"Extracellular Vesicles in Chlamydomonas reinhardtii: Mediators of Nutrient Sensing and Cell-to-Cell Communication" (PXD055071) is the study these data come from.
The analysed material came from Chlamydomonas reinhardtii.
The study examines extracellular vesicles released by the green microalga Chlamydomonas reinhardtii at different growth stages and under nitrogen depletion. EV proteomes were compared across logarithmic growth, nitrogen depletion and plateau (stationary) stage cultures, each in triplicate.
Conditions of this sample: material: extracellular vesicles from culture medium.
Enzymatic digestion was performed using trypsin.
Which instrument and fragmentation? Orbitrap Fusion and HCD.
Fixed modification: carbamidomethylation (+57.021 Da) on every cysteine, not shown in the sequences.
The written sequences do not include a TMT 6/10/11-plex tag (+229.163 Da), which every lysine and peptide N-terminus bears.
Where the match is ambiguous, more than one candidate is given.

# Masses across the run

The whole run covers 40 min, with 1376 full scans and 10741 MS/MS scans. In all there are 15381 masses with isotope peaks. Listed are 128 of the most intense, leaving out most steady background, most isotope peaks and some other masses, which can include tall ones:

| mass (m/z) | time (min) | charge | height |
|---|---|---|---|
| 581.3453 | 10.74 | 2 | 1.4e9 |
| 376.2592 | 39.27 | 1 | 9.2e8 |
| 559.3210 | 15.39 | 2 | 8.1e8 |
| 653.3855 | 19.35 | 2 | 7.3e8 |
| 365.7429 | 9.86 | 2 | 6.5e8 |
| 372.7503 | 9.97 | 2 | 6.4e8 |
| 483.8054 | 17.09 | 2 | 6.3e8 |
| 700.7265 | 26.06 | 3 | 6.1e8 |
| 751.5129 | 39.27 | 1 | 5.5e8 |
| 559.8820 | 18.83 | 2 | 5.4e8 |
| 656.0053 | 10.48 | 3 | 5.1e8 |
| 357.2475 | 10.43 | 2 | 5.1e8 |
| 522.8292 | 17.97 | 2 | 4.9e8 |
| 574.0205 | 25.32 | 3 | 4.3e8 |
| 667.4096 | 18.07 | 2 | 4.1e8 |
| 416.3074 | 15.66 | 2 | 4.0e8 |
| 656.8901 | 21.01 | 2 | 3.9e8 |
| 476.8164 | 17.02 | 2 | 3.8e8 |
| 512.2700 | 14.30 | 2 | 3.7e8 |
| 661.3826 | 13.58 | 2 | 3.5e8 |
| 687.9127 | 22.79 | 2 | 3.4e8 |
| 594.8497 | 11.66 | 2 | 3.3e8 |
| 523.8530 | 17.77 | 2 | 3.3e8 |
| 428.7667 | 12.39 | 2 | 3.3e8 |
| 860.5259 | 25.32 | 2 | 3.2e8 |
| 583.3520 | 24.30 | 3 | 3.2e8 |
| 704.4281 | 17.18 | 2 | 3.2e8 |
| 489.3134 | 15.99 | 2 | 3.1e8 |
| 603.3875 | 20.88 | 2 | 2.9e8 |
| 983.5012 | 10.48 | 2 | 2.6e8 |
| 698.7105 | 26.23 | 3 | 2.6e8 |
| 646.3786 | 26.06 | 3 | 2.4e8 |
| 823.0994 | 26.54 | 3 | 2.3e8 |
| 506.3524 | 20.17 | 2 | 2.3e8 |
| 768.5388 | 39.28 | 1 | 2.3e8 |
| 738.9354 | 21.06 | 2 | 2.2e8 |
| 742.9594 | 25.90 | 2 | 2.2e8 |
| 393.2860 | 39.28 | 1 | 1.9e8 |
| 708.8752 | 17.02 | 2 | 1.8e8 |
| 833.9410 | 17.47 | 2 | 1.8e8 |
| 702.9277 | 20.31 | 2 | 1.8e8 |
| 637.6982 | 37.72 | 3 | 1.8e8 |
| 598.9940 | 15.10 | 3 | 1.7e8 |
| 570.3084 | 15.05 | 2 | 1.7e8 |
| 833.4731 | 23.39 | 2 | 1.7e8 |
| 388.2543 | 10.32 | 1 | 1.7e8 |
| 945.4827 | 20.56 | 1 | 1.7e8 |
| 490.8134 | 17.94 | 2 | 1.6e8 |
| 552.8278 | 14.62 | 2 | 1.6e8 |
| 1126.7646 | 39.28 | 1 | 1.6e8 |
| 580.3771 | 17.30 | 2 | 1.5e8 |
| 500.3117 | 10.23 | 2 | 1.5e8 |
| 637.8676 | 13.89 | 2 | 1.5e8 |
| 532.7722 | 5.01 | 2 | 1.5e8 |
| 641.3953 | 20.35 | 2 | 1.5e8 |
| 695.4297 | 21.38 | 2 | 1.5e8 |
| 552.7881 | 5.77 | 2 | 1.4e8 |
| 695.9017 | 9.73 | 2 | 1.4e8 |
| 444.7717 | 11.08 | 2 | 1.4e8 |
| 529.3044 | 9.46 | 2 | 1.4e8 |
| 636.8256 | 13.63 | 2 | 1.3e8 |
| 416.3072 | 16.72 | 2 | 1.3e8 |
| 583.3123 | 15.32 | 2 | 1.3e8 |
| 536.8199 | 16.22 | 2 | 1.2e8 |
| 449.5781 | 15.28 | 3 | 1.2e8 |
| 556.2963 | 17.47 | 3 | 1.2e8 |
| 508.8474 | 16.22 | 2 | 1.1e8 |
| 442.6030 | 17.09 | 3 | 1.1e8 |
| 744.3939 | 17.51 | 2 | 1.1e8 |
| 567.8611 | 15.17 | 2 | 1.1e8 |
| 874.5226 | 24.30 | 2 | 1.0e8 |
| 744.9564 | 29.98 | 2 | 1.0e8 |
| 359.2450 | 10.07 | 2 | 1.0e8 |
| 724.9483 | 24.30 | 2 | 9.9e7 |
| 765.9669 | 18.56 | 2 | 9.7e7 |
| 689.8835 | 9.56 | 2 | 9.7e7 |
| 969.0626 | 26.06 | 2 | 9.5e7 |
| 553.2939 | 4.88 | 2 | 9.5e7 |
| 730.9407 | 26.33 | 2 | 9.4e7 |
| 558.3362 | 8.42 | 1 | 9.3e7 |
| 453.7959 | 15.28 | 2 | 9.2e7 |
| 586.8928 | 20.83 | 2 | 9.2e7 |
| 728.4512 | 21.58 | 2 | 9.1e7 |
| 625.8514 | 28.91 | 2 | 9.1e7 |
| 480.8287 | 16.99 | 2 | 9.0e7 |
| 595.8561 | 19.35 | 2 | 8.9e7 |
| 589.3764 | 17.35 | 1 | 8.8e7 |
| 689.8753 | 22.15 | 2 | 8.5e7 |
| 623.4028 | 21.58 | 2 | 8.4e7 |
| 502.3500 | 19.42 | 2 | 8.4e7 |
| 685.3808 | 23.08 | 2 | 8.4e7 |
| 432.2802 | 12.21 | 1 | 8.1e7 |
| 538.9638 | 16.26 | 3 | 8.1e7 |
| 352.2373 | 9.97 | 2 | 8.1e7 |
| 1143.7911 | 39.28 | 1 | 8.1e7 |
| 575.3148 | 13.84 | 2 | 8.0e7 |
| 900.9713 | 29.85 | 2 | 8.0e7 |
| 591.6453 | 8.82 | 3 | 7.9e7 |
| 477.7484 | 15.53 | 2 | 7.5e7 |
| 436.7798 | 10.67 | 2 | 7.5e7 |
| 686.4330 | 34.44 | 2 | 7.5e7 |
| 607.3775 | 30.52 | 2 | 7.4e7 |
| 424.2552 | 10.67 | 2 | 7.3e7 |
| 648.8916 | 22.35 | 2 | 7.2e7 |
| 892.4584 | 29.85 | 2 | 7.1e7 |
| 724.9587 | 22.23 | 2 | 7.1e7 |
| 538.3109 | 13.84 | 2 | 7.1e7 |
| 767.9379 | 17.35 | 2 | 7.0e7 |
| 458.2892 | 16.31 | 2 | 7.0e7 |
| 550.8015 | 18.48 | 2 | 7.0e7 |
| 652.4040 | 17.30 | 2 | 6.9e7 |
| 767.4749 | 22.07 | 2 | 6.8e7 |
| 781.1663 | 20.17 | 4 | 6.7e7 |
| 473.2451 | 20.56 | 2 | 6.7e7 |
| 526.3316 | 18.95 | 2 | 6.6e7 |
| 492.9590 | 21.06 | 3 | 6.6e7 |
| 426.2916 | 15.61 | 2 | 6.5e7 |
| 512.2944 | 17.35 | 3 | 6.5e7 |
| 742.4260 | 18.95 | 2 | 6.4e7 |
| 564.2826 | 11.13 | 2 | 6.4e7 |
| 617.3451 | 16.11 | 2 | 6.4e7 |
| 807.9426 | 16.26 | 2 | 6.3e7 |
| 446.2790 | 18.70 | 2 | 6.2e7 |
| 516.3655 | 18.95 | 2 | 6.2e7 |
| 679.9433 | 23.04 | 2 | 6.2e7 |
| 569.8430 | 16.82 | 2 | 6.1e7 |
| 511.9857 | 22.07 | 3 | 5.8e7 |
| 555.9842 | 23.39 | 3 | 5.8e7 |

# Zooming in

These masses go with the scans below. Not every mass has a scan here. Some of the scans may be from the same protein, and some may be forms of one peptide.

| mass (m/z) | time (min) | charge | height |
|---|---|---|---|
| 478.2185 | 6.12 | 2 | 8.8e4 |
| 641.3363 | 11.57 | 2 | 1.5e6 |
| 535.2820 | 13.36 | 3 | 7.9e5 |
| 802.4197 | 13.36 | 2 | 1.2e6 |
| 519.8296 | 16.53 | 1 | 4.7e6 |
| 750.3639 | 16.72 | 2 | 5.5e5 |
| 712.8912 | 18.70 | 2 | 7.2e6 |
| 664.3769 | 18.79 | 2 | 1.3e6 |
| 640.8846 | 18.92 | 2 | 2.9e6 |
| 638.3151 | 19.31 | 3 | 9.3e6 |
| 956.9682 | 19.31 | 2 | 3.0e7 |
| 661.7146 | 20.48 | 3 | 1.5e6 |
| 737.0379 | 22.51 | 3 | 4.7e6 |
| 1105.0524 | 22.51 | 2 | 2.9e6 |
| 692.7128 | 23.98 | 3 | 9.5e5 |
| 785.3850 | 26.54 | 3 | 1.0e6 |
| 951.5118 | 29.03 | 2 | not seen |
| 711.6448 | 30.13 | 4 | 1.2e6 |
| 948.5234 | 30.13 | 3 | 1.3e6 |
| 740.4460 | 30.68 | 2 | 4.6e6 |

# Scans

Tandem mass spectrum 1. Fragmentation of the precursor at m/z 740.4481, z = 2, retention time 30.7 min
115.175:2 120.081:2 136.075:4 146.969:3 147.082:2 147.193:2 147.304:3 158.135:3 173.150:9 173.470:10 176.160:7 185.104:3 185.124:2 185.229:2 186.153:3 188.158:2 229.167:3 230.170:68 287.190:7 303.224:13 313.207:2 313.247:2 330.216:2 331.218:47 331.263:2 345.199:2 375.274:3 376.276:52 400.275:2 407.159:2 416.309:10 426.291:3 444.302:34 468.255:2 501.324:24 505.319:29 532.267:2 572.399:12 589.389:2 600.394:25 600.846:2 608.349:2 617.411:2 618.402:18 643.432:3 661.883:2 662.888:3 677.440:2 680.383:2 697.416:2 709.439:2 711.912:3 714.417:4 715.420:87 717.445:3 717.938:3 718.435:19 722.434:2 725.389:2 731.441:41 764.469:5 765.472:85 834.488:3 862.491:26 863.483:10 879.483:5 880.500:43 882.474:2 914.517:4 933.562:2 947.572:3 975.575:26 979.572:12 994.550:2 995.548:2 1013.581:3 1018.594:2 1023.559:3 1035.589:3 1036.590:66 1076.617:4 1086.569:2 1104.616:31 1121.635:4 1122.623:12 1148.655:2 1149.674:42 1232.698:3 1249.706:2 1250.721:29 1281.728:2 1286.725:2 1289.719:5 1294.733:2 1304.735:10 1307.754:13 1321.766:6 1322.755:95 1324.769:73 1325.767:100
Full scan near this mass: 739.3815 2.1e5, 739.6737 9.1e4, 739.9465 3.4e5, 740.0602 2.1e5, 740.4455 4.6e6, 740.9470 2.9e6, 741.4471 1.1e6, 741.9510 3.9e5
Best match: TIGVDFLEK
Chance of being right: 0.99
Source protein: Uncharacterized protein (CHLRE_06g262850v5, A8HX77)
Fragment assignments: {"b(5)": 715.42, "y(4)": 765.47, "intact tag": 230.17, "y(7)": 1036.59, "y(1)": 376.28, "b(1)": 331.22, "y(5)": 880.50, "y(8)": 1149.67, "precursor-H2O^2": 731.44, "b(2)": 444.30, "b(8)": 1104.62, "y(2)": 505.32, "b(6)": 862.49, "b(7)": 975.58, "b(4)": 600.39, "b(3)": 501.32, "y(3)": 618.40, "a(1)": 303.22, "a(4)": 572.40, "y(6)": 979.57, "a(2)": 416.31, "a(8)": 1076.62, "b(2)-H2O": 426.29, "a(7)": 947.57, "a(6)": 834.49, "b(5)-H2O": 697.42, "immonium F": 120.08}

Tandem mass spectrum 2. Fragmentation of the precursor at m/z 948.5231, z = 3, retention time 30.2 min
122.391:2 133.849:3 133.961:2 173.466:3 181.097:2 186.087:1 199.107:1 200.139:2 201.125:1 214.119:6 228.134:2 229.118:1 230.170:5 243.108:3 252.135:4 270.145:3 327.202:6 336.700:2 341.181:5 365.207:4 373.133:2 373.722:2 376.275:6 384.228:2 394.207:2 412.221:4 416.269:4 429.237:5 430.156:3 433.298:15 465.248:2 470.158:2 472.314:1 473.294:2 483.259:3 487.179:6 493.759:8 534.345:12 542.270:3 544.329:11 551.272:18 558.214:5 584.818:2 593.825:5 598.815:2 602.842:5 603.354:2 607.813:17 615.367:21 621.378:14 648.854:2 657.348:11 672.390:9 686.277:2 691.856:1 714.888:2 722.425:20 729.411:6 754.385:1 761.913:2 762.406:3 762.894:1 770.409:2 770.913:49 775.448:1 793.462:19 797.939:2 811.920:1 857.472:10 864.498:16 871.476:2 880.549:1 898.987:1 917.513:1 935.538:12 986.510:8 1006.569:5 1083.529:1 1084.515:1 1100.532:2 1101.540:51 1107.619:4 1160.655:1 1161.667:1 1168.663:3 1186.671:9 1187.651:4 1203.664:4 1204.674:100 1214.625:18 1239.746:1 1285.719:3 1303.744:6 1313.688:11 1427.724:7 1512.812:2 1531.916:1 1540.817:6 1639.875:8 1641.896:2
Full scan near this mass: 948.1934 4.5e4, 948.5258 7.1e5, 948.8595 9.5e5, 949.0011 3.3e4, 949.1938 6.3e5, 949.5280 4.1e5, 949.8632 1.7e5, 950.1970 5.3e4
Best match: SVGAAGGQEDIVNLVPTAAAATSTGK
Chance of being right: 0.99
Source protein: Peptidase M11 gametolysin domain-containing protein (CHLRE_06g278165v5, A0A2K3DP12)
Fragment assignments: {"y(11)": 1204.67, "b(10)": 1101.54, "b(5)": 615.37, "y(5)": 722.43, "y(6)": 793.46, "b(11)": 1214.63, "y(7)": 864.50, "y(2)": 433.30, "y(4)": 621.38, "y(8)": 935.54, "y(3)": 534.35, "b(4)": 544.33, "b(12)": 1313.69, "b(8)": 857.47, "b(6)": 672.39, "y(11)-H2O": 1186.67, "b(9)": 986.51, "b(15)": 1639.88, "b(13)": 1427.72, "y(12)": 1303.74, "b(7)": 729.41, "b(14)": 1540.82, "int(IVN)": 327.20, "y(1)": 376.28, "int(VN)": 214.12, "int(PTAA)": 341.18, "y(9)": 1006.57, "y(11)^2": 602.84, "intact tag": 230.17, "int(PTAAA)": 412.22, "b(2)": 416.27, "y(11)-NH3": 1187.65, "int(PTA-H2O)": 252.14, "y(10)": 1107.62, "int(PTA)": 270.15, "int(PTAAAA)": 483.26, "int(GQED)": 430.16, "int(GGQ)": 243.11, "int(PT-H2O)": 181.10, "int(NL)": 228.13, "b(3)": 473.29, "int(NL-CO)": 200.14, "int(QED)": 373.13, "b(10)-H2O": 1083.53, "y(6)-H2O": 775.45, "int(PT)": 199.11, "int(DI)": 229.12, "int(DI-CO)": 201.13, "b(10)-NH3": 1084.52, "int(GQ)": 186.09}

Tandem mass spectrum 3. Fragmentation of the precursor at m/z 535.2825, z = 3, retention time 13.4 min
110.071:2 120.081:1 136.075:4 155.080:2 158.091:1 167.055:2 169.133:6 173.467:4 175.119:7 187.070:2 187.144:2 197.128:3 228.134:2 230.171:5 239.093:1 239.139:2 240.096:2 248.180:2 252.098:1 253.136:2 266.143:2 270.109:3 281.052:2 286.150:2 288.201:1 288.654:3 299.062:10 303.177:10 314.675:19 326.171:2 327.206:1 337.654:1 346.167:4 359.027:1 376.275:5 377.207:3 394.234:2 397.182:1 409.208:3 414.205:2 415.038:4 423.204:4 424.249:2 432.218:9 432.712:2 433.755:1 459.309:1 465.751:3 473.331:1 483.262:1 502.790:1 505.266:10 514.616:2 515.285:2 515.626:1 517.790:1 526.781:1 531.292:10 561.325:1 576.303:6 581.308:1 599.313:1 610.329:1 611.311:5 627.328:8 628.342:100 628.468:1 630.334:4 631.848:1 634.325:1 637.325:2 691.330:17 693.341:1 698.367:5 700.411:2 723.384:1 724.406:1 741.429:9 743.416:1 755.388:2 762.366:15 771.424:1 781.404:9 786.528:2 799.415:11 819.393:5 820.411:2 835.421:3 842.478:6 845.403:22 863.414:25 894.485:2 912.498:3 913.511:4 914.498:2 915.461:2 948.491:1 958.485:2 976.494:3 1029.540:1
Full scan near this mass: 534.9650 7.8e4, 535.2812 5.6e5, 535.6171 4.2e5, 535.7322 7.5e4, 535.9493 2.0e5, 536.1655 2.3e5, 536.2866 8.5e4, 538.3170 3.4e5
Best match: M[Oxidation]QADATLPVEQR
Chance of being right: 0.99
Source protein: Mitochondrial substrate carrier protein (CHLRE_16g672650v5, A0A2K3CVN0)
Fragment assignments: {"y(5)": 628.34, "b(6)": 863.41, "b(6)-H2O": 845.40, "y(5)^2": 314.68, "b(4)": 691.33, "b(5)": 762.37, "b(6)-CH4SO": 799.42, "y(4)": 531.29, "b(2)": 505.27, "y(2)": 303.18, "y(3)": 432.22, "y(6)": 741.43, "b(4)-CH4SO": 627.33, "y(1)": 175.12, "b(3)": 576.30, "int(PV-CO)": 169.13, "y(7)": 842.48, "y(5)-NH3": 611.31, "b(5)-CH4SO": 698.37, "intact tag": 230.17, "y(8)": 913.51, "b(7)": 976.49, "a(6)": 835.42, "int(PV)": 197.13, "b(7)-CH4SO": 912.50, "b(1)": 377.21, "y(3)-H2O": 414.21, "b(7)-H2O": 958.49, "y(2)-NH3": 286.15, "int(AD)": 187.07, "int(PVE)": 326.17, "y(6)-NH3": 724.41, "y(1)-NH3": 158.09, "y(5)-H2O": 610.33}

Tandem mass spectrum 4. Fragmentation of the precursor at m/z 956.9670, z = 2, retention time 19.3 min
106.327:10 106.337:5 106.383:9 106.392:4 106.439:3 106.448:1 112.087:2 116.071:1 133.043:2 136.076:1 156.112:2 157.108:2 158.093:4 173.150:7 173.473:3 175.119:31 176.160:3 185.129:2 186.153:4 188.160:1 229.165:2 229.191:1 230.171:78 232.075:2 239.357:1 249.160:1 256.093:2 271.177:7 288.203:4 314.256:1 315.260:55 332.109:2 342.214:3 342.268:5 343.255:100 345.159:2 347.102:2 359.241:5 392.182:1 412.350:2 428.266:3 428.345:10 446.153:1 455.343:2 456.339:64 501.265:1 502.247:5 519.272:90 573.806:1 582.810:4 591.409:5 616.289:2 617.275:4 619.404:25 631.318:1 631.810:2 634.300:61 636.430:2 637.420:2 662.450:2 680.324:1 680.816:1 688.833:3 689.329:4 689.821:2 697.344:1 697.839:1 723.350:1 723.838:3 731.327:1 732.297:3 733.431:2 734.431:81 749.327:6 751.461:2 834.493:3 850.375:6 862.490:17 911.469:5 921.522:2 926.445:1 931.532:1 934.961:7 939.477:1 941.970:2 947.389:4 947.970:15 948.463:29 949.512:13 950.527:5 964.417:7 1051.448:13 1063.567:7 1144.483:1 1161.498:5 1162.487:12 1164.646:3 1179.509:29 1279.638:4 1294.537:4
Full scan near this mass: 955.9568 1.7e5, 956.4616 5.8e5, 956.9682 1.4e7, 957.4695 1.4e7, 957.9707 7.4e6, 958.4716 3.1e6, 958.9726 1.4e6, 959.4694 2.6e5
Best match: IIYDQSNTDDCALR
Chance of being right: 0.99
Source protein: Uncharacterized protein (CHLRE_17g712900v5, A8JDF0)
Fragment assignments: {"b(1)": 343.26, "y(4)": 519.27, "b(4)": 734.43, "intact tag": 230.17, "b(2)": 456.34, "y(5)": 634.30, "a(1)": 315.26, "y(1)": 175.12, "y(10)": 1179.51, "precursor-NH3^2": 948.46, "b(3)": 619.40, "b(5)": 862.49, "precursor-H2O^2": 947.97, "y(9)": 1051.45, "y(10)-NH3": 1162.49, "a(2)": 428.35, "b(7)": 1063.57, "y(8)": 964.42, "y(2)-NH3": 271.18, "y(7)": 850.38, "y(6)": 749.33, "y(10)-H2O": 1161.50, "y(3)": 359.24, "a(3)": 591.41, "y(4)-NH3": 502.25, "b(9)": 1279.64, "y(11)": 1294.54, "y(1)-NH3": 158.09, "y(8)-NH3": 947.39, "y(5)-NH3": 617.28, "y(2)": 288.20, "a(5)": 834.49, "y(3)-NH3": 342.21, "y(6)-NH3": 732.30, "int(CA)": 232.08, "int(DCA)": 347.10, "immonium R-NH3": 112.09, "immonium C(cam)": 133.04, "int(CAL)": 345.16, "y(5)-H2O": 616.29, "int(TDD)": 332.11, "y(1)-H2O": 157.11, "int(AL)": 185.13, "immonium Y": 136.08, "int(NTDD)": 446.15, "int(IYD)": 392.18, "y(4)-H2O": 501.27}

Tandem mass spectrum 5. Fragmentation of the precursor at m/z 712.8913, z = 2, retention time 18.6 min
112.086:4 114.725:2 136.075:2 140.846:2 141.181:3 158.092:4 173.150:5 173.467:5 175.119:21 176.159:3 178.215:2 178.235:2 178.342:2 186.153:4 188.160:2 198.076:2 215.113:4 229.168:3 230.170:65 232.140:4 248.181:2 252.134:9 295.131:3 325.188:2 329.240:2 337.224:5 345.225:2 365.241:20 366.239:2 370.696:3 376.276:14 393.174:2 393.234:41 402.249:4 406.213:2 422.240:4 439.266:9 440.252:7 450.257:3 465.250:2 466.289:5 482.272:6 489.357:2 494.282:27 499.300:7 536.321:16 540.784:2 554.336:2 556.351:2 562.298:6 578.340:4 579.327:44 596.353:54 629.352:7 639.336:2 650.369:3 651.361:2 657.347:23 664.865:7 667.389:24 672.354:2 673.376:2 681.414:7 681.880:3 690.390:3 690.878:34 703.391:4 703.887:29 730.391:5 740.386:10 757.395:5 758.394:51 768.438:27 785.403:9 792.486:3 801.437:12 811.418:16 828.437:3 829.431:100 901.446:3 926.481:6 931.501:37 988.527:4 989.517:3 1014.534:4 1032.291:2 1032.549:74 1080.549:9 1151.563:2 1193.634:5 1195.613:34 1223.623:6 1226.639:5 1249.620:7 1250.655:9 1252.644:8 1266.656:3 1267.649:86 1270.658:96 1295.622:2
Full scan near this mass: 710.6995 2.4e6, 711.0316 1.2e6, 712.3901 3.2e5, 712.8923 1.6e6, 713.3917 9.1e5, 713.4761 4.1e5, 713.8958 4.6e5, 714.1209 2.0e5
Best match: YTYTAPPGLGR
Chance of being right: 0.99
Source protein: Peptidase M11 gametolysin domain-containing protein (CHLRE_06g278165v5, A0A2K3DP12)
Fragment assignments: {"b(5)": 829.43, "y(10)": 1032.55, "intact tag": 230.17, "y(6)": 596.35, "b(4)": 758.39, "y(6)-NH3": 579.33, "b(1)": 393.23, "y(9)": 931.50, "precursor-H2O^2": 703.89, "y(8)": 768.44, "b(2)": 494.28, "y(7)": 667.39, "b(3)": 657.35, "y(1)": 175.12, "a(1)": 365.24, "b(5)-H2O": 811.42, "a(5)": 801.44, "b(4)-H2O": 740.39, "b(10)": 1250.66, "b(8)": 1080.55, "int(PPG)": 252.13, "y(5)": 499.30, "a(3)": 629.35, "y(5)-NH3": 482.27, "b(6)": 926.48, "a(2)": 466.29, "b(9)": 1193.63, "y(10)-H2O": 1014.53, "int(PPGLG)": 422.24, "y(2)": 232.14, "immonium R-NH3": 112.09, "y(1)-NH3": 158.09, "y(2)-NH3": 215.11, "y(4)": 402.25, "y(7)-NH3": 650.37, "immonium Y": 136.08, "b(3)-H2O": 639.34, "int(PGLG)": 325.19, "y(3)": 345.23}

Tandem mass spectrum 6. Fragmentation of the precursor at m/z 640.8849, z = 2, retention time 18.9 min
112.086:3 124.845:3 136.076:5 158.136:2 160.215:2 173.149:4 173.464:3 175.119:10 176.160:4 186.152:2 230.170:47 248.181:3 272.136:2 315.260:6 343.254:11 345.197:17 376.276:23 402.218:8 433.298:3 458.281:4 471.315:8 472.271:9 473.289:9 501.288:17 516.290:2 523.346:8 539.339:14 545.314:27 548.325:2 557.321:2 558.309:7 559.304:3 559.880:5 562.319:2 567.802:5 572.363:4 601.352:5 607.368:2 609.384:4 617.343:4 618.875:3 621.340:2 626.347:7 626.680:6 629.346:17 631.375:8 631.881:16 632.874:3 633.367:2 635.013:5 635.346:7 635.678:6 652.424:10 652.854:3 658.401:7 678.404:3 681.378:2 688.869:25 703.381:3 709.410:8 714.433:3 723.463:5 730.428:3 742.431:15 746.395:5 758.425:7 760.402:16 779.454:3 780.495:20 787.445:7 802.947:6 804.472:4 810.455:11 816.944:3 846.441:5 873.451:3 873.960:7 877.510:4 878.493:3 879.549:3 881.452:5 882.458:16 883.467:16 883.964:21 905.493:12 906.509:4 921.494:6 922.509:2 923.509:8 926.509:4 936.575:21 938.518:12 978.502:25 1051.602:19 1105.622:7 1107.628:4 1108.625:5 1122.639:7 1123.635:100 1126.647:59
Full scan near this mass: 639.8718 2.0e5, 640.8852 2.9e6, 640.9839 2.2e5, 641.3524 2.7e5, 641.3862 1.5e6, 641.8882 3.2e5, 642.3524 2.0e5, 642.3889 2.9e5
Best match: DGVGALYK
Chance of being right: 0.99
Source protein: Mitochondrial substrate carrier protein (CHLRE_16g672650v5, A0A2K3CVN0)
Fragment assignments: {"intact tag": 230.17, "y(1)": 376.28, "y(7)": 936.58, "b(5)": 629.35, "b(3)": 501.29, "b(1)": 345.20, "precursor-H2O^2": 631.88, "b(6)": 742.43, "y(2)": 539.34, "b(7)": 905.49, "y(3)": 652.42, "a(3)": 473.29, "b(2)": 402.22, "b(4)": 558.31, "a(5)": 601.35, "immonium Y": 136.08, "y(4)": 723.46, "a(6)": 714.43, "y(6)": 879.55}

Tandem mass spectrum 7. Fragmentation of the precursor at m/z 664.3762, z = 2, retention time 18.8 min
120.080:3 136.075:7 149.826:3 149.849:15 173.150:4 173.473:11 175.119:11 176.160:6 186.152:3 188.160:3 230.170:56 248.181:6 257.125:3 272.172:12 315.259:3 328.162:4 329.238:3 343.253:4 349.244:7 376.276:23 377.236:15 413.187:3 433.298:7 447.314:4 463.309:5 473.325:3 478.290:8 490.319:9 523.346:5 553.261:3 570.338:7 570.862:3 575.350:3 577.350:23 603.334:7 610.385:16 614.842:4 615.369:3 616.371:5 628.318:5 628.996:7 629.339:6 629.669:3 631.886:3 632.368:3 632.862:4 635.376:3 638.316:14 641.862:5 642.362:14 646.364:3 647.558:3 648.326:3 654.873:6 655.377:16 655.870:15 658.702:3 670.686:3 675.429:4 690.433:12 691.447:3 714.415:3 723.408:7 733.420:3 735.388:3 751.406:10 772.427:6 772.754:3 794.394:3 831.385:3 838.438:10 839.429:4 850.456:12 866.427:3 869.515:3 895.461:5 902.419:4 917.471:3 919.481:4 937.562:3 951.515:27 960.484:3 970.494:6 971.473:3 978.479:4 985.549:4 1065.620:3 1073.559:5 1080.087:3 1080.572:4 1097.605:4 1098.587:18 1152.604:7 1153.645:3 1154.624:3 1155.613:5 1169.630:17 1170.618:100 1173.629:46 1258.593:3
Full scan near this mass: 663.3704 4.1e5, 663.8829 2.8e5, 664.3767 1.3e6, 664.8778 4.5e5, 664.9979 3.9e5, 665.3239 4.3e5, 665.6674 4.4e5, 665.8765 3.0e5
Best match: FTCISGGK
Chance of being right: 0.99
Source protein: Glucosidase 2 subunit beta (CHLRE_17g725350v5, A0A2K3CQK9)
Fragment assignments: {"intact tag": 230.17, "y(7)": 951.52, "y(4)": 577.35, "y(1)": 376.28, "precursor-H2O^2": 655.38, "b(1)": 377.24, "precursor-NH3^2": 655.87, "b(3)": 638.32, "y(6)": 850.46, "y(5)": 690.43, "b(4)": 751.41, "b(5)": 838.44, "y(3)": 490.32, "b(2)": 478.29, "a(4)": 723.41, "a(1)": 349.24, "y(2)": 433.30, "b(6)": 895.46, "immonium F": 120.08}

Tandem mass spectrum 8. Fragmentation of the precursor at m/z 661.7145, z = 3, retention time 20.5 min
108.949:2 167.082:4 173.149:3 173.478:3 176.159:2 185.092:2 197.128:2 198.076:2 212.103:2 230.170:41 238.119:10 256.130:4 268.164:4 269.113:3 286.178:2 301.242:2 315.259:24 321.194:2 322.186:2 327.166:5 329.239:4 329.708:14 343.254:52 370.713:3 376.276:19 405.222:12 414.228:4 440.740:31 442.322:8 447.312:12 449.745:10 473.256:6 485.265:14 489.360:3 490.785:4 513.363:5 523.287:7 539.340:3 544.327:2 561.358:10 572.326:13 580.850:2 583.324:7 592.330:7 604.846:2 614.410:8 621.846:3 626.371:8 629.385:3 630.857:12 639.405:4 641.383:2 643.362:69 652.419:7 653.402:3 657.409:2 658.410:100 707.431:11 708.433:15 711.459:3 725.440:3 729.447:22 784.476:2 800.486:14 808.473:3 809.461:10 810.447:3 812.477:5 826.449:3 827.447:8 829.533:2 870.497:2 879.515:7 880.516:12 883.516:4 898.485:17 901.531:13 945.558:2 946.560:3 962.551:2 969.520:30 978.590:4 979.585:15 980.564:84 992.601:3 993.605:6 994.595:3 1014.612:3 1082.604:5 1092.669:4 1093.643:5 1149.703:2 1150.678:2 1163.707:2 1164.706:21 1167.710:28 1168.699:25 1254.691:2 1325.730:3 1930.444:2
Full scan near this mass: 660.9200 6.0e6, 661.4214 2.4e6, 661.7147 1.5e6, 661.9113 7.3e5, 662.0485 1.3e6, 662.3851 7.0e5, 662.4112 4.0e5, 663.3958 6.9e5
Best match: GADVAPSAALTAAPNAK
Chance of being right: 0.99
Source protein: Uncharacterized protein (CHLRE_05g241900v5, A0A2K3DSJ4)
Fragment assignments: {"y(4)": 658.41, "b(5)": 643.36, "intact tag": 230.17, "b(9)": 969.52, "y(5)": 729.45, "y(1)": 376.28, "b(8)": 898.49, "y(6)": 800.49, "y(4)^2": 329.71, "b(4)": 572.33, "y(7)": 901.53, "y(2)": 447.31, "int(APS-H2O)": 238.12, "y(3)": 561.36, "b(7)": 827.45, "b(3)": 473.26, "int(APSA)": 327.17, "b(10)": 1082.60, "int(VAP)": 268.16, "int(APS)": 256.13, "y(7)-H2O": 883.52, "y(8)": 1014.61, "b(13)": 1325.73, "b(12)": 1254.69, "int(ALT)": 286.18, "y(4)-NH3": 641.38, "y(4)-NH3^2": 321.19, "y(3)-NH3": 544.33}

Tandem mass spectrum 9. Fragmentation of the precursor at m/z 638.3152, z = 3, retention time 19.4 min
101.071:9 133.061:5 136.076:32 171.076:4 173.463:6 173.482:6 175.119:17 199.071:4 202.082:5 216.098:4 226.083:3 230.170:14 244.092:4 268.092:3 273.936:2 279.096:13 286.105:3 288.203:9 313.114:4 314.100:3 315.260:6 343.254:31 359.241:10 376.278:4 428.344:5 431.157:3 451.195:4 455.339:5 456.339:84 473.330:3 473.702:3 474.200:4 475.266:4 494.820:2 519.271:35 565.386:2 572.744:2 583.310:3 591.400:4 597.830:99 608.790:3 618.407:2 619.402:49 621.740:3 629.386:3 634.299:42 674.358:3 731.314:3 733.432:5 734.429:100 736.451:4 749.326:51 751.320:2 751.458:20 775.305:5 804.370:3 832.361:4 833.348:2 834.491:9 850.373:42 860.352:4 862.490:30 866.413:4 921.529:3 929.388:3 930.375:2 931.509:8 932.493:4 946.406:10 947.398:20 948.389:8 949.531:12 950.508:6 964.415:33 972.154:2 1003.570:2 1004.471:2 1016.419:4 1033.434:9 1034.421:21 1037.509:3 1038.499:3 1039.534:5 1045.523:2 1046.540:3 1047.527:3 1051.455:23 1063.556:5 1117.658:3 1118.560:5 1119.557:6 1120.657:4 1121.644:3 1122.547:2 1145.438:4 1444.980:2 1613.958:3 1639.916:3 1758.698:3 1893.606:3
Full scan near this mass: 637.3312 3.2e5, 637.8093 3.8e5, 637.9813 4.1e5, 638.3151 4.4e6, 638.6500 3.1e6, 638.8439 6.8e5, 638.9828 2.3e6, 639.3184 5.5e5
The same neutral mass as scan 4, in a different charge state and at about the same time. Recurring here: that scan's y(2), y(3), y(4), y(5), y(6), y(7), y(8) and y(9).
Best match: IIYDQSNTDDCALR
Chance of being right: 0.99
Source protein: Uncharacterized protein (CHLRE_17g712900v5, A8JDF0)
Fragment assignments: {"b(4)": 734.43, "b(2)": 456.34, "y(6)": 749.33, "b(3)": 619.40, "y(5)": 634.30, "y(7)": 850.37, "y(4)": 519.27, "y(8)": 964.42, "immonium Y": 136.08, "b(1)": 343.25, "b(5)": 862.49, "y(9)": 1051.46, "y(9)-NH3": 1034.42, "y(8)-NH3": 947.40, "y(1)": 175.12, "intact tag": 230.17, "int(YD)": 279.10, "y(3)": 359.24, "y(8)-H2O": 946.41, "y(9)-H2O": 1033.43, "a(5)": 834.49, "y(2)": 288.20, "immonium Q": 101.07, "b(6)-H2O": 931.51, "a(1)": 315.26, "b(7)": 1063.56, "int(SN)": 202.08, "a(2)": 428.34, "int(DQ)": 244.09, "b(6)-NH3": 932.49, "int(QS)": 216.10, "y(8)-NH3^2": 474.20, "y(7)-H2O": 832.36, "b(7)-NH3": 1046.54, "y(6)-H2O": 731.31, "y(8)-H2O^2": 473.70, "y(7)-NH3": 833.35}

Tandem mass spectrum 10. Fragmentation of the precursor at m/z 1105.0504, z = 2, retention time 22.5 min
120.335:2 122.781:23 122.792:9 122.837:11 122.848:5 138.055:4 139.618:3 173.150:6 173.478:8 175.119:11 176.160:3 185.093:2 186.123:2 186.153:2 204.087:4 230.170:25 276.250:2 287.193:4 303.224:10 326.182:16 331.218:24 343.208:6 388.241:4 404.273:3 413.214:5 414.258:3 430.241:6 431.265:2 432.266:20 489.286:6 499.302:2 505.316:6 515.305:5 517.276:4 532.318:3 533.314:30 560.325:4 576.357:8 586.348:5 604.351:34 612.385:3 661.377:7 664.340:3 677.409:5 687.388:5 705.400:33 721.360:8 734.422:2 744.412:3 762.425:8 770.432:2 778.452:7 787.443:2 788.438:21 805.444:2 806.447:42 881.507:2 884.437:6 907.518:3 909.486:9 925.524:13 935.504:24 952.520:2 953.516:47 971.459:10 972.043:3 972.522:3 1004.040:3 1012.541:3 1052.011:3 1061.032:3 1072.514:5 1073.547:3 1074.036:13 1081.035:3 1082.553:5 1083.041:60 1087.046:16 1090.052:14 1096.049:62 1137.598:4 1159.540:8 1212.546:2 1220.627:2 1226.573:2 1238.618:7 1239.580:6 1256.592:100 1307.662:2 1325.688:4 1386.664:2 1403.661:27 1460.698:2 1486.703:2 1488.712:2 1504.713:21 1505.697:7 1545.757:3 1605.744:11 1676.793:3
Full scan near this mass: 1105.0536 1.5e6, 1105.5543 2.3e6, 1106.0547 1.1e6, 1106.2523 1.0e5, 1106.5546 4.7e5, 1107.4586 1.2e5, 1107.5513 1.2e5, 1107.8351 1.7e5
Best match: TTTATTFPSTSYGFSSPAR
Chance of being right: 0.99
Source protein: Uncharacterized protein (CHLRE_17g712900v5, A8JDF0)
Fragment assignments: {"y(12)": 1256.59, "precursor-H2O^2": 1096.05, "b(7)": 953.52, "b(6)": 806.45, "b(4)": 604.35, "b(5)": 705.40, "b(3)": 533.31, "y(13)": 1403.66, "intact tag": 230.17, "b(7)-H2O": 935.50, "b(1)": 331.22, "y(14)": 1504.71, "b(6)-H2O": 788.44, "b(2)": 432.27, "y(3)-NH3": 326.18, "a(7)": 925.52, "y(15)": 1605.74, "y(1)": 175.12, "y(9)": 971.46, "a(1)": 303.22, "y(7)": 721.36, "a(4)": 576.36, "y(11)": 1159.54, "a(6)": 778.45, "y(4)": 430.24, "a(3)": 505.32, "y(3)": 343.21, "b(5)-H2O": 687.39, "b(3)-H2O": 515.31, "a(5)": 677.41, "y(10)": 1072.51, "y(4)-NH3": 413.21, "b(9)": 1137.60, "b(11)": 1325.69, "y(5)": 517.28, "y(16)": 1676.79, "b(2)-H2O": 414.26, "a(2)": 404.27, "b(13)": 1545.76, "y(6)": 664.34, "b(11)-H2O": 1307.66, "b(10)-H2O": 1220.63, "int(PS)": 185.09, "y(14)-H2O": 1486.70}

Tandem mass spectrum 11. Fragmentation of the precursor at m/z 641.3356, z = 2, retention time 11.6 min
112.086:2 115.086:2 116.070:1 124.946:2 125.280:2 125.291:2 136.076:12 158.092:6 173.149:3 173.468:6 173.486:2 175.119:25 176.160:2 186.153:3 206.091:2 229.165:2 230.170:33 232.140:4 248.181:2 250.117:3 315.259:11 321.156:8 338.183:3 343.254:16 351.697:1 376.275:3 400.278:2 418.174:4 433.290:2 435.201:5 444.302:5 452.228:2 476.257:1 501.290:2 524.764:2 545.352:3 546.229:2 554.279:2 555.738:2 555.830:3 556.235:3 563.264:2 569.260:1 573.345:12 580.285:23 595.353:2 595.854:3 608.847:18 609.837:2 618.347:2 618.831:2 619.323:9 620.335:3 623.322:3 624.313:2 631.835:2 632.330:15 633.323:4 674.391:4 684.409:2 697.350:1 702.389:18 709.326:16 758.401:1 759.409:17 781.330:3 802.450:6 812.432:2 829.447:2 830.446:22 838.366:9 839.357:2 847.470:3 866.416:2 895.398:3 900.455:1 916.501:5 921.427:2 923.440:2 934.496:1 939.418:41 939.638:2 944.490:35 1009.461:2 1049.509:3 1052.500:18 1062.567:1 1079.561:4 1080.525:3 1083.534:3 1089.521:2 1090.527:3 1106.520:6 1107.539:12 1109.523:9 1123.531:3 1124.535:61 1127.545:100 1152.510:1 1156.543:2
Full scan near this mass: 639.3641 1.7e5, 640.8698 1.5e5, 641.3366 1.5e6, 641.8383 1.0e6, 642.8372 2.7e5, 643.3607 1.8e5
Best match: LTEEGANYR
Chance of being right: 0.99
Source protein: Uncharacterized protein (CHLRE_10g421300v5, A0A2K3D970)
Fragment assignments: {"y(8)": 939.42, "b(7)": 944.49, "intact tag": 230.17, "y(1)": 175.12, "y(5)": 580.29, "b(6)": 830.45, "b(4)": 702.39, "b(5)": 759.41, "y(6)": 709.33, "b(1)": 343.25, "precursor-H2O^2": 632.33, "b(3)": 573.35, "immonium Y": 136.08, "a(1)": 315.26, "y(7)": 838.37, "y(2)-NH3": 321.16, "y(1)-NH3": 158.09, "a(6)": 802.45, "b(2)": 444.30, "a(7)": 916.50, "y(3)-NH3": 435.20, "a(4)": 674.39, "y(2)": 338.18, "b(8)-NH3": 1090.53, "a(3)": 545.35, "immonium R-NH3": 112.09, "y(3)": 452.23, "b(6)-H2O": 812.43}

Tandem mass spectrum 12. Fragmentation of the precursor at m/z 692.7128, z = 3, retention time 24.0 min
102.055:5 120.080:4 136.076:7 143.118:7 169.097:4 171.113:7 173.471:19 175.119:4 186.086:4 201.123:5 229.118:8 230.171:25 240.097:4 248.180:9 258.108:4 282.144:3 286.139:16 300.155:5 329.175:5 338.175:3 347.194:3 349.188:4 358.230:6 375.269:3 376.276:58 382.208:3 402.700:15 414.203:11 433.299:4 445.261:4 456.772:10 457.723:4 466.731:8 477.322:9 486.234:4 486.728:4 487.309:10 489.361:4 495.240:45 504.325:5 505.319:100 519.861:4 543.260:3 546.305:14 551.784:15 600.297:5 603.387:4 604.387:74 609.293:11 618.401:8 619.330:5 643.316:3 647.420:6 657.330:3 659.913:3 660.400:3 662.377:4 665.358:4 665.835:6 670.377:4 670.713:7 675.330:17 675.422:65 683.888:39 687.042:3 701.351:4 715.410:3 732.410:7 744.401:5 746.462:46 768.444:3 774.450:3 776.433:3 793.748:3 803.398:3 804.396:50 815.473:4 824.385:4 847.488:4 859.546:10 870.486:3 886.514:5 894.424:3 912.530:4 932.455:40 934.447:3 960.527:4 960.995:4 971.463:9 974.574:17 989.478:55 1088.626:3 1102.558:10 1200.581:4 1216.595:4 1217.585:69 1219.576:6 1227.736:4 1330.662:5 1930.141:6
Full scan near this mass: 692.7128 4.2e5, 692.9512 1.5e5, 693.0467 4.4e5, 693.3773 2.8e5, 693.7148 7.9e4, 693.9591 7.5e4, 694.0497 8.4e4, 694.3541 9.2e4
Best match: QSTEEQGLDLAAVEK
Chance of being right: 0.99
Source protein: Hyaluronan/mRNA-binding protein domain-containing protein (CHLRE_09g393358v5, A8J087)
Fragment assignments: {"y(2)": 505.32, "y(3)": 604.39, "b(9)": 1217.59, "y(4)": 675.42, "y(1)": 376.28, "b(7)": 989.48, "b(5)": 804.40, "y(5)": 746.46, "b(6)": 932.46, "intact tag": 230.17, "y(7)": 974.57, "int(GLD)": 286.14, "b(3)": 546.31, "b(8)": 1102.56, "y(6)": 859.55, "y(2)-H2O": 487.31, "b(7)-H2O": 971.46, "int(LD)": 229.12, "int(GL)": 171.11, "int(GL-CO)": 143.12, "b(1)": 358.23, "int(DLA)": 300.16, "int(LD-CO)": 201.12, "b(10)": 1330.66, "immonium E": 102.06, "int(EQ-H2O)": 240.10, "int(EQ)": 258.11, "b(2)": 445.26, "int(QG)": 186.09, "precursor-NH3^3": 687.04}

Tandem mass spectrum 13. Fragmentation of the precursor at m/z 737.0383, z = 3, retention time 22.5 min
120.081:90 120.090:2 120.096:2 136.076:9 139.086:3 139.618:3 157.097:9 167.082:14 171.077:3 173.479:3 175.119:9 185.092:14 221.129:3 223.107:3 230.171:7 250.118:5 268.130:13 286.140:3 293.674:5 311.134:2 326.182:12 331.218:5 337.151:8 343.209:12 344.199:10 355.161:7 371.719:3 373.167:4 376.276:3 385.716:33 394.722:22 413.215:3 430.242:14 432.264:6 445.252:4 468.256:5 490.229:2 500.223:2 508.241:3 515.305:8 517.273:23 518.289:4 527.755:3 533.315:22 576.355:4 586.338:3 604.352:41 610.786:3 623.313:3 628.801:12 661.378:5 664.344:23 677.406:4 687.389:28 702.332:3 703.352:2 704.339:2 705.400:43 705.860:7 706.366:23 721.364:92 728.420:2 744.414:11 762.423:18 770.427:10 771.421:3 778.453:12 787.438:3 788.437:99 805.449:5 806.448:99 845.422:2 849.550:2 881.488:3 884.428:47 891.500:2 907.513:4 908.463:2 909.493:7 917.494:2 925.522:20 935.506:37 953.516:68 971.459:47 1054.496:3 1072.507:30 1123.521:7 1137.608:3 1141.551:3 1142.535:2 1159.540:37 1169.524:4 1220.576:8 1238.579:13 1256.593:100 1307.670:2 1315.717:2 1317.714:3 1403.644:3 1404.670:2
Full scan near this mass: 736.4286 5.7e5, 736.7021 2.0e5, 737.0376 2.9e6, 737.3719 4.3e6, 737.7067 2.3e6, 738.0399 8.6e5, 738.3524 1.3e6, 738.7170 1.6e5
Same neutral mass as scan 10, in a different charge state and at about the same time. Recurring here: that scan's y(4), y(5), y(6), y(7), y(9), y(10), y(11) and y(12).
Best match: TTTATTFPSTSYGFSSPAR
Chance of being right: 0.99
Source protein: Uncharacterized protein (CHLRE_17g712900v5, A8JDF0)
Fragment assignments: {"y(12)": 1256.59, "b(6)": 806.45, "b(6)-H2O": 788.44, "y(7)": 721.36, "immonium F": 120.08, "b(7)": 953.52, "y(8)": 884.43, "y(9)": 971.46, "b(5)": 705.40, "b(4)": 604.35, "b(7)-H2O": 935.51, "y(11)": 1159.54, "y(10)": 1072.51, "b(5)-H2O": 687.39, "y(5)": 517.27, "y(6)": 664.34, "b(3)": 533.32, "a(7)": 925.52, "int(PS)": 185.09, "int(PS-H2O)": 167.08, "y(4)": 430.24, "int(PST-H2O)": 268.13, "y(12)-H2O": 1238.58, "y(12)^2": 628.80, "a(6)": 778.45, "y(3)-NH3": 326.18, "y(3)": 343.21, "int(PS-CO)": 157.10, "immonium Y": 136.08, "y(1)": 175.12, "b(3)-H2O": 515.31, "intact tag": 230.17, "b(2)": 432.26, "b(1)": 331.22, "a(4)": 576.36, "a(5)": 677.41, "y(4)-NH3": 413.22, "b(4)-H2O": 586.34, "int(PST)": 286.14, "y(13)^2": 702.33, "b(9)": 1137.61, "y(10)-H2O": 1054.50, "y(10)-H2O^2": 527.76, "y(7)-NH3": 704.34, "b(11)-H2O": 1307.67, "y(7)-H2O": 703.35}

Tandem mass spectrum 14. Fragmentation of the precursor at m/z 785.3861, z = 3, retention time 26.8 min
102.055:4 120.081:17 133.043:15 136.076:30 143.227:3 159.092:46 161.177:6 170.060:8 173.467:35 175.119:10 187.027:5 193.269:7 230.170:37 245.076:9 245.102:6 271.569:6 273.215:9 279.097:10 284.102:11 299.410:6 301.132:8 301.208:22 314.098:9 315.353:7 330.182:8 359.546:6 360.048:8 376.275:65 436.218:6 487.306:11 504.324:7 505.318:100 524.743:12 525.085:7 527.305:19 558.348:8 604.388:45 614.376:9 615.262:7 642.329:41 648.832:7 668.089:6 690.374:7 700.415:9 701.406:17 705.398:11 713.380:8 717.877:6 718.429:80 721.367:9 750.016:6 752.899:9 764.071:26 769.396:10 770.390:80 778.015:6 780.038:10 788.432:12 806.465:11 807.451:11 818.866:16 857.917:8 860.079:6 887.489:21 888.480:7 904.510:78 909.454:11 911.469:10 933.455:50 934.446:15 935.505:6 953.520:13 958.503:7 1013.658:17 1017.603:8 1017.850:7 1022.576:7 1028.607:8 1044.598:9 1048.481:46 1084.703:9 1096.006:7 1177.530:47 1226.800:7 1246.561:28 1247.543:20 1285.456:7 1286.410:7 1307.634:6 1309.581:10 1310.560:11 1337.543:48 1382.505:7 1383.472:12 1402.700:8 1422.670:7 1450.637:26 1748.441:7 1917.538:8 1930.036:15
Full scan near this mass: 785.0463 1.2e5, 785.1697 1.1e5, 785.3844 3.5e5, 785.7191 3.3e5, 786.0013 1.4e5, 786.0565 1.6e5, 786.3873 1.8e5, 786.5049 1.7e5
Best match: APEDQYDECIWNVEK
Chance of being right: 0.99
Source protein: Uncharacterized protein (CHLRE_10g421300v5, A0A2K3D970)
Fragment assignments: {"y(2)": 505.32, "y(4)": 718.43, "b(5)": 770.39, "y(5)": 904.51, "y(1)": 376.28, "b(6)": 933.46, "b(9)": 1337.54, "b(8)": 1177.53, "b(7)": 1048.48, "immonium W": 159.09, "y(3)": 604.39, "b(4)": 642.33, "intact tag": 230.17, "immonium Y": 136.08, "b(10)": 1450.64, "b(1)": 301.21, "y(5)-NH3": 887.49, "b(3)": 527.31, "y(4)-NH3": 701.41, "immonium C(cam)": 133.04, "y(2)-H2O": 487.31, "int(YD)": 279.10, "y(4)-H2O": 700.42, "int(ED)": 245.08, "a(1)": 273.22, "y(6)": 1017.60, "int(WN)": 301.13, "immonium E": 102.06}

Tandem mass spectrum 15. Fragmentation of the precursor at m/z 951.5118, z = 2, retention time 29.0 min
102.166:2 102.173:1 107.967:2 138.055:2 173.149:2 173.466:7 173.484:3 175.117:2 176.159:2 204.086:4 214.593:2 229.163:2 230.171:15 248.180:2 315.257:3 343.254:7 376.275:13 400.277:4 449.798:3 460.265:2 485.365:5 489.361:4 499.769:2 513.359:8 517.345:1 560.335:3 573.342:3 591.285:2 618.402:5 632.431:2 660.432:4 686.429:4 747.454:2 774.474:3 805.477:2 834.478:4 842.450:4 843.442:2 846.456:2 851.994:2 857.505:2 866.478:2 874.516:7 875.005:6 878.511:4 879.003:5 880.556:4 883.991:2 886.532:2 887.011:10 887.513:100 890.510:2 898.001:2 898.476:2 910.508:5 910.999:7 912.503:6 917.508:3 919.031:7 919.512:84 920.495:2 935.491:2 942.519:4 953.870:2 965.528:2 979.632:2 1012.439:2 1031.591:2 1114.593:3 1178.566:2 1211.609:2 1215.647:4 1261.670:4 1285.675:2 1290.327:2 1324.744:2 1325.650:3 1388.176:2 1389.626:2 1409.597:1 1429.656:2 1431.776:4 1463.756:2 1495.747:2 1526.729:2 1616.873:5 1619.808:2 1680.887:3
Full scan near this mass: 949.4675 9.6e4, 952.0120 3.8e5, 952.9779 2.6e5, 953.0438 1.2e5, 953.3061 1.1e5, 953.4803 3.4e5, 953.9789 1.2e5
Best match: LGIFNM[Oxidation]M[Oxidation]SEELK
Chance of being right: 0.90
Source protein: Mitochondrial substrate carrier protein (CHLRE_16g672650v5, A0A2K3CVN0)
Fragment assignments: {"precursor-CH4SO^2": 919.51, "intact tag": 230.17, "y(1)": 376.28, "b(3)": 513.36, "b(1)": 343.25, "a(3)": 485.37, "y(3)": 618.40, "y(2)": 489.36, "b(2)": 400.28, "precursor-H2O^2": 942.52, "b(4)": 660.43, "y(5)": 834.48, "b(5)": 774.47, "a(1)": 315.26, "y(4)": 747.45, "b(6)-CH4SO": 857.51, "a(4)": 632.43, "b(11)": 1526.73}

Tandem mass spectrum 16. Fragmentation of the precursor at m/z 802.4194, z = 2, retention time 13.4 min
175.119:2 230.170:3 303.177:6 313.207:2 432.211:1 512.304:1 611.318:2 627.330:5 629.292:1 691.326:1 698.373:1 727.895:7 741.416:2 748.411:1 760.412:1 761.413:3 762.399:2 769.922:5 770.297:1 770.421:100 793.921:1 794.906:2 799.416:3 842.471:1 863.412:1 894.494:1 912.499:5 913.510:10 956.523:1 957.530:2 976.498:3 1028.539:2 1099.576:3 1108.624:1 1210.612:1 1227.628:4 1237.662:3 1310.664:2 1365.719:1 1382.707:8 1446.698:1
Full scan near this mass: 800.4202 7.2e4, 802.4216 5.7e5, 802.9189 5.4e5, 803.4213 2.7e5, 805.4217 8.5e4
The same neutral mass as scan 3, in a different charge state and at about the same time. The peaks in common include scan 3's b(4), b(6), b(7), y(1), y(2), y(6), y(7) and y(8).
Best match: M[Oxidation]QADATLPVEQR
Chance of being right: 0.99
Source protein: Mitochondrial substrate carrier protein (CHLRE_16g672650v5, A0A2K3CVN0)
Fragment assignments: {"precursor-CH4SO^2": 770.42, "y(8)": 913.51, "y(2)": 303.18, "b(4)-CH4SO": 627.33, "b(7)-CH4SO": 912.50, "y(11)": 1227.63, "intact tag": 230.17, "b(6)-CH4SO": 799.42, "b(10)-CH4SO": 1237.66, "y(10)": 1099.58, "b(7)": 976.50, "y(9)": 1028.54, "y(1)": 175.12, "y(5)-NH3": 611.32, "y(6)": 741.42, "b(4)": 691.33, "b(9)-CH4SO": 1108.62, "y(7)": 842.47, "b(3)-CH4SO": 512.30, "b(11)-CH4SO": 1365.72, "b(6)": 863.41, "y(11)-NH3": 1210.61}

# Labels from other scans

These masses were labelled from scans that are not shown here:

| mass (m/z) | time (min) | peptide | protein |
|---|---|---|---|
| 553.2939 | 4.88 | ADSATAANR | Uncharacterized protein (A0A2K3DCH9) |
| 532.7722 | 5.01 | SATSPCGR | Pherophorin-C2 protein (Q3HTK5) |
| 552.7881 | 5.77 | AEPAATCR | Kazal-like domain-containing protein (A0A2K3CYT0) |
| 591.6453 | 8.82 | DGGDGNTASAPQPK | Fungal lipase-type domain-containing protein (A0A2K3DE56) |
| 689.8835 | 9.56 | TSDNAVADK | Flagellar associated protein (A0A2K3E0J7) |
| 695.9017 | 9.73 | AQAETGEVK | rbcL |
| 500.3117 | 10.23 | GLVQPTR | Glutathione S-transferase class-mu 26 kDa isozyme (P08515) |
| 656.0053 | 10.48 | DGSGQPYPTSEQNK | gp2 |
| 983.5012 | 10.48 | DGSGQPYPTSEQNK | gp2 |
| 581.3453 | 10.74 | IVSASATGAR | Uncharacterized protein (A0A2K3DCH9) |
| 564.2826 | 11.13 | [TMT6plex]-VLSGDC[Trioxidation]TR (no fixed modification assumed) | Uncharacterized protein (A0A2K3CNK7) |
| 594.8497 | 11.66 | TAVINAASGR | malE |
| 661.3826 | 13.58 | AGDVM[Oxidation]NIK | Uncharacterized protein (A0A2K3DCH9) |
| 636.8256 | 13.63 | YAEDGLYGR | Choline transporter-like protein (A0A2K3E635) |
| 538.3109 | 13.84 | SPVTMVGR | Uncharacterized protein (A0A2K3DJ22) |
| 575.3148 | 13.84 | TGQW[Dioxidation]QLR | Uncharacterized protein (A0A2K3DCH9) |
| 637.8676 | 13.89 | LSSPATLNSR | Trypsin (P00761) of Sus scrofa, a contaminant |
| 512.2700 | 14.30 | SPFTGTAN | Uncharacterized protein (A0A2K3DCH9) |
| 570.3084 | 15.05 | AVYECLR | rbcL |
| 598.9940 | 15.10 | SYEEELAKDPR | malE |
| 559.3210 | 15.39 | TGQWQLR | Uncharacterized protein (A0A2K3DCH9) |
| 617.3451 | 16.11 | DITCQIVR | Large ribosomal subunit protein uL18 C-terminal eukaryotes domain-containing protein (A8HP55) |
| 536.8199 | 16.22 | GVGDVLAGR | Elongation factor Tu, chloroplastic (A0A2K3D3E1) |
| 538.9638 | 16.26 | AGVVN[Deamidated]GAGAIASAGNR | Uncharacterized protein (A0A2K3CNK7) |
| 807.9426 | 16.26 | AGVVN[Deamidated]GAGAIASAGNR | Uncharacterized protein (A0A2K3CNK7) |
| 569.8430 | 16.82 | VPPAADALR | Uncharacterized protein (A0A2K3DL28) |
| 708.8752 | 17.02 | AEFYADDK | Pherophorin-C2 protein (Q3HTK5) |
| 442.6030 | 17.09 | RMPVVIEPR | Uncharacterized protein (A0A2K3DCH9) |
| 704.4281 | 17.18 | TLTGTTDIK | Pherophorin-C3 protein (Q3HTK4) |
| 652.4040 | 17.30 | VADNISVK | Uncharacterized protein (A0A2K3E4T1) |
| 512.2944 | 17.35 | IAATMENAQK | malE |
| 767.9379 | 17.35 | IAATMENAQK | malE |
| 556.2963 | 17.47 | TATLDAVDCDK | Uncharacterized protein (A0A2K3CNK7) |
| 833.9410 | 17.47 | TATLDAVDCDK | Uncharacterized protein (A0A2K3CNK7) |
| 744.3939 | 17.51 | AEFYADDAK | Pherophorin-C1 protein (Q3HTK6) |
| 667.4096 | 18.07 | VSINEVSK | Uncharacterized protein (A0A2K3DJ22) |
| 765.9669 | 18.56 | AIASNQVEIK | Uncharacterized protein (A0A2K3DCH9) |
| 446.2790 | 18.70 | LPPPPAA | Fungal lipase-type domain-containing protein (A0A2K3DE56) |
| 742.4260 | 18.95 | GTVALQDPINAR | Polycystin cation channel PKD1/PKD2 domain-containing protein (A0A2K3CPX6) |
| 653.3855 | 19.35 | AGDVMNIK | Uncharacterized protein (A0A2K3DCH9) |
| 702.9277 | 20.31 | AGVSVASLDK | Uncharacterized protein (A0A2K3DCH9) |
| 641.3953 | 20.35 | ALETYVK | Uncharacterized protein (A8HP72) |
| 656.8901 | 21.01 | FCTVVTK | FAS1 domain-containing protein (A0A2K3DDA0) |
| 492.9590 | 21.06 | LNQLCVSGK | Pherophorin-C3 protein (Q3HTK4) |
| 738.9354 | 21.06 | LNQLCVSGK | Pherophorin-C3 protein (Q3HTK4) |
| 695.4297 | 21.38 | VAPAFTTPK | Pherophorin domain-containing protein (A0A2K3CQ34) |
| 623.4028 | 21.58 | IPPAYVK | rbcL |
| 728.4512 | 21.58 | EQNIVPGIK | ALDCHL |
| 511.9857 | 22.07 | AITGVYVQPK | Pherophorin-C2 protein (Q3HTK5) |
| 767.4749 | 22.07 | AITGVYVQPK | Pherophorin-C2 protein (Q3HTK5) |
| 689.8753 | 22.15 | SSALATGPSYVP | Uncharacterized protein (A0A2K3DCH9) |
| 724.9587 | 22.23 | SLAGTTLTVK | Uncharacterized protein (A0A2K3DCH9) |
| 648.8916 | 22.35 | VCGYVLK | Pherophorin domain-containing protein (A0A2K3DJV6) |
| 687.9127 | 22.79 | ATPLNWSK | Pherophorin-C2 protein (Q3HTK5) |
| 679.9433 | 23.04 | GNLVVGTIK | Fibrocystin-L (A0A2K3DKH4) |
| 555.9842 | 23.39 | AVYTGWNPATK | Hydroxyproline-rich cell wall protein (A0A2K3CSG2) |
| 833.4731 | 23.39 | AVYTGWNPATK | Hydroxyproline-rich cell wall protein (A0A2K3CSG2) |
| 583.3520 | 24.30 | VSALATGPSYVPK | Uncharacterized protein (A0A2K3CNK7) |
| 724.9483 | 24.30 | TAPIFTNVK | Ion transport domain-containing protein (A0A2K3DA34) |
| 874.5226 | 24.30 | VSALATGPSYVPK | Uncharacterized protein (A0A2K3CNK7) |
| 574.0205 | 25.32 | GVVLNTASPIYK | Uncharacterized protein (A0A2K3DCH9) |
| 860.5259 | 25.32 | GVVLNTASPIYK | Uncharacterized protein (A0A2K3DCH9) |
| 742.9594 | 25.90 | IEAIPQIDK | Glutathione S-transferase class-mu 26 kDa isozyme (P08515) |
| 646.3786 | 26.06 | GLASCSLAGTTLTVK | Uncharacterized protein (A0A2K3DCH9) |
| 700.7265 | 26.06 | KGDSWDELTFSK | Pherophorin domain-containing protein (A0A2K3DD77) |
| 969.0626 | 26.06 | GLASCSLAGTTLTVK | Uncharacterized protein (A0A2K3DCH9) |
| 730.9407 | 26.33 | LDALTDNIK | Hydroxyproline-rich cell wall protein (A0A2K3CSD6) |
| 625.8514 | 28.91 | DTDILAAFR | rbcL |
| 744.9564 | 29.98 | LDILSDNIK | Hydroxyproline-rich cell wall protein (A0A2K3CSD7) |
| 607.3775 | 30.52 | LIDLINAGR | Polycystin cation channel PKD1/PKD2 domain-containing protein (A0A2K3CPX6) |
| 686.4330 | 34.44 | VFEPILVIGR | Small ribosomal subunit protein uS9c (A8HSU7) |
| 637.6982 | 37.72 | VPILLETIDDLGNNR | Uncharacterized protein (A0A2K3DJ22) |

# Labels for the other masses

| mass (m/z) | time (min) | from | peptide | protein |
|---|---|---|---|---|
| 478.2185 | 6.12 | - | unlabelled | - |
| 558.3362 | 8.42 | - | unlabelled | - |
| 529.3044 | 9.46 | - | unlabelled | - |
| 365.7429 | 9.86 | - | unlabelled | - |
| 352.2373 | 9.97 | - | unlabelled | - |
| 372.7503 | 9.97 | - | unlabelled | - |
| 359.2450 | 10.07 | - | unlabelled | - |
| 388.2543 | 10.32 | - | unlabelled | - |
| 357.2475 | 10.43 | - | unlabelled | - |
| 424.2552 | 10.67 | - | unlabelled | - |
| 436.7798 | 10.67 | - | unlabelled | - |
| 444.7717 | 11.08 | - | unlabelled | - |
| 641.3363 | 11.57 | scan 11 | LTEEGANYR | Uncharacterized protein (A0A2K3D970) |
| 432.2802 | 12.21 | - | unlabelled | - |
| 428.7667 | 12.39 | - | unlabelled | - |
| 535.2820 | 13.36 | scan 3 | M[Oxidation]QADATLPVEQR | Mitochondrial substrate carrier protein (A0A2K3CVN0) |
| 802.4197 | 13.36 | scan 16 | M[Oxidation]QADATLPVEQR | Mitochondrial substrate carrier protein (A0A2K3CVN0) |
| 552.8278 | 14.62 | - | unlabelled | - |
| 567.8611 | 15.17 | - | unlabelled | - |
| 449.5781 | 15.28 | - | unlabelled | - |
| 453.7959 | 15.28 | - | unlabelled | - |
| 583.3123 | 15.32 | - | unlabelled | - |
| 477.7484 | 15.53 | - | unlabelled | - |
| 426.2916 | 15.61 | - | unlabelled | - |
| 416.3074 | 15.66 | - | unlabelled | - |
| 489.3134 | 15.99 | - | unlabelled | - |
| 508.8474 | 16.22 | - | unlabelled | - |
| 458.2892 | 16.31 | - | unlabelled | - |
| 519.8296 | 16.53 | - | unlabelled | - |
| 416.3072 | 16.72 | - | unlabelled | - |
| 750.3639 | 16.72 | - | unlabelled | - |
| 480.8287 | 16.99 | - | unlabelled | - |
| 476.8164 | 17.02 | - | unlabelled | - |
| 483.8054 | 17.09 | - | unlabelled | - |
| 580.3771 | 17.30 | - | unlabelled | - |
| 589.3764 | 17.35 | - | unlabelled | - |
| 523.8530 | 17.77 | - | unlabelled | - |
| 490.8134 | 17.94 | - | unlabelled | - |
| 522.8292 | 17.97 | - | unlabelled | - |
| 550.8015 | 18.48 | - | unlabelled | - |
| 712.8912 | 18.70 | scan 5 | YTYTAPPGLGR | Peptidase M11 gametolysin domain-containing protein (A0A2K3DP12) |
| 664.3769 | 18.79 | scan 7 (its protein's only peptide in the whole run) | FTCISGGK | Glucosidase 2 subunit beta (A0A2K3CQK9) (rests on one peptide) |
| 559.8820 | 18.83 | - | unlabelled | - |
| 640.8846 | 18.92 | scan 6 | DGVGALYK | Mitochondrial substrate carrier protein (A0A2K3CVN0) |
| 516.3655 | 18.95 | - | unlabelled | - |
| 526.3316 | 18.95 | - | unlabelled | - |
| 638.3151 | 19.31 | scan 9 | IIYDQSNTDDCALR | Uncharacterized protein (A8JDF0) |
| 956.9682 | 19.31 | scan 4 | IIYDQSNTDDCALR | Uncharacterized protein (A8JDF0) |
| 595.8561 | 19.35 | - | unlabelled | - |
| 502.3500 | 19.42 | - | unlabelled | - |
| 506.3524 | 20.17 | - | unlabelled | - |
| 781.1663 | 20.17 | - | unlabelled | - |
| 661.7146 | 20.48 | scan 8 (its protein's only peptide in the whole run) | GADVAPSAALTAAPNAK | Uncharacterized protein (A0A2K3DSJ4) (rests on one peptide) |
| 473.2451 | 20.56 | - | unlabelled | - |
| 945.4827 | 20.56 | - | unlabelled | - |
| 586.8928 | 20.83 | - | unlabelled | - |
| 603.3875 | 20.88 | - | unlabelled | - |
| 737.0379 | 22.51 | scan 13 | TTTATTFPSTSYGFSSPAR | Uncharacterized protein (A8JDF0) |
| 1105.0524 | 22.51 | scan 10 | TTTATTFPSTSYGFSSPAR | Uncharacterized protein (A8JDF0) |
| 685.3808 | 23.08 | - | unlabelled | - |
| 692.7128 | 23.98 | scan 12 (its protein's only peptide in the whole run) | QSTEEQGLDLAAVEK | Hyaluronan/mRNA-binding protein domain-containing protein (A8J087) (rests on one peptide) |
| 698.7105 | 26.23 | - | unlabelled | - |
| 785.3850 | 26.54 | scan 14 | APEDQYDECIWNVEK | Uncharacterized protein (A0A2K3D970) |
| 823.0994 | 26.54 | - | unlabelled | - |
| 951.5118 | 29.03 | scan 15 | LGIFNM[Oxidation]M[Oxidation]SEELK | Mitochondrial substrate carrier protein (A0A2K3CVN0) |
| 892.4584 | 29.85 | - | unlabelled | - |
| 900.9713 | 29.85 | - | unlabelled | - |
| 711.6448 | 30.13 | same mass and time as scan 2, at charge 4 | SVGAAGGQEDIVNLVPTAAAATSTGK | Peptidase M11 gametolysin domain-containing protein (A0A2K3DP12) |
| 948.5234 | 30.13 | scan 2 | SVGAAGGQEDIVNLVPTAAAATSTGK | Peptidase M11 gametolysin domain-containing protein (A0A2K3DP12) |
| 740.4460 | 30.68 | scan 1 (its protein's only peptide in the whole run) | TIGVDFLEK | Uncharacterized protein (A8HX77) (rests on one peptide) |
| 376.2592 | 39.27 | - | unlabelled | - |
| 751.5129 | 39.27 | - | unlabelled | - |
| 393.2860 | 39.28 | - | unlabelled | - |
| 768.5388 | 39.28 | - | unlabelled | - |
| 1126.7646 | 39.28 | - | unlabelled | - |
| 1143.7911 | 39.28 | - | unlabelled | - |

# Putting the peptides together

- Scans 2 and 5: 2 peptides of Peptidase M11 gametolysin domain-containing protein (CHLRE_06g278165v5, A0A2K3DP12). These scans cover residues 200-225 and 605-615 of its 735 residues.
- Scans 3, 6, 15 and 16: 3 peptides of Mitochondrial substrate carrier protein (CHLRE_16g672650v5, A0A2K3CVN0). These scans cover residues 36-43, 60-71 and 109-120 of its 275 residues.
- Scans 4, 9, 10 and 13: 2 peptides of Uncharacterized protein (CHLRE_17g712900v5, A8JDF0). These scans cover residues 51-69 and 91-104 of its 201 residues.
- Scans 11 and 14: 2 peptides of Uncharacterized protein (CHLRE_10g421300v5, A0A2K3D970). These scans cover residues 168-176 and 242-256 of its 372 residues.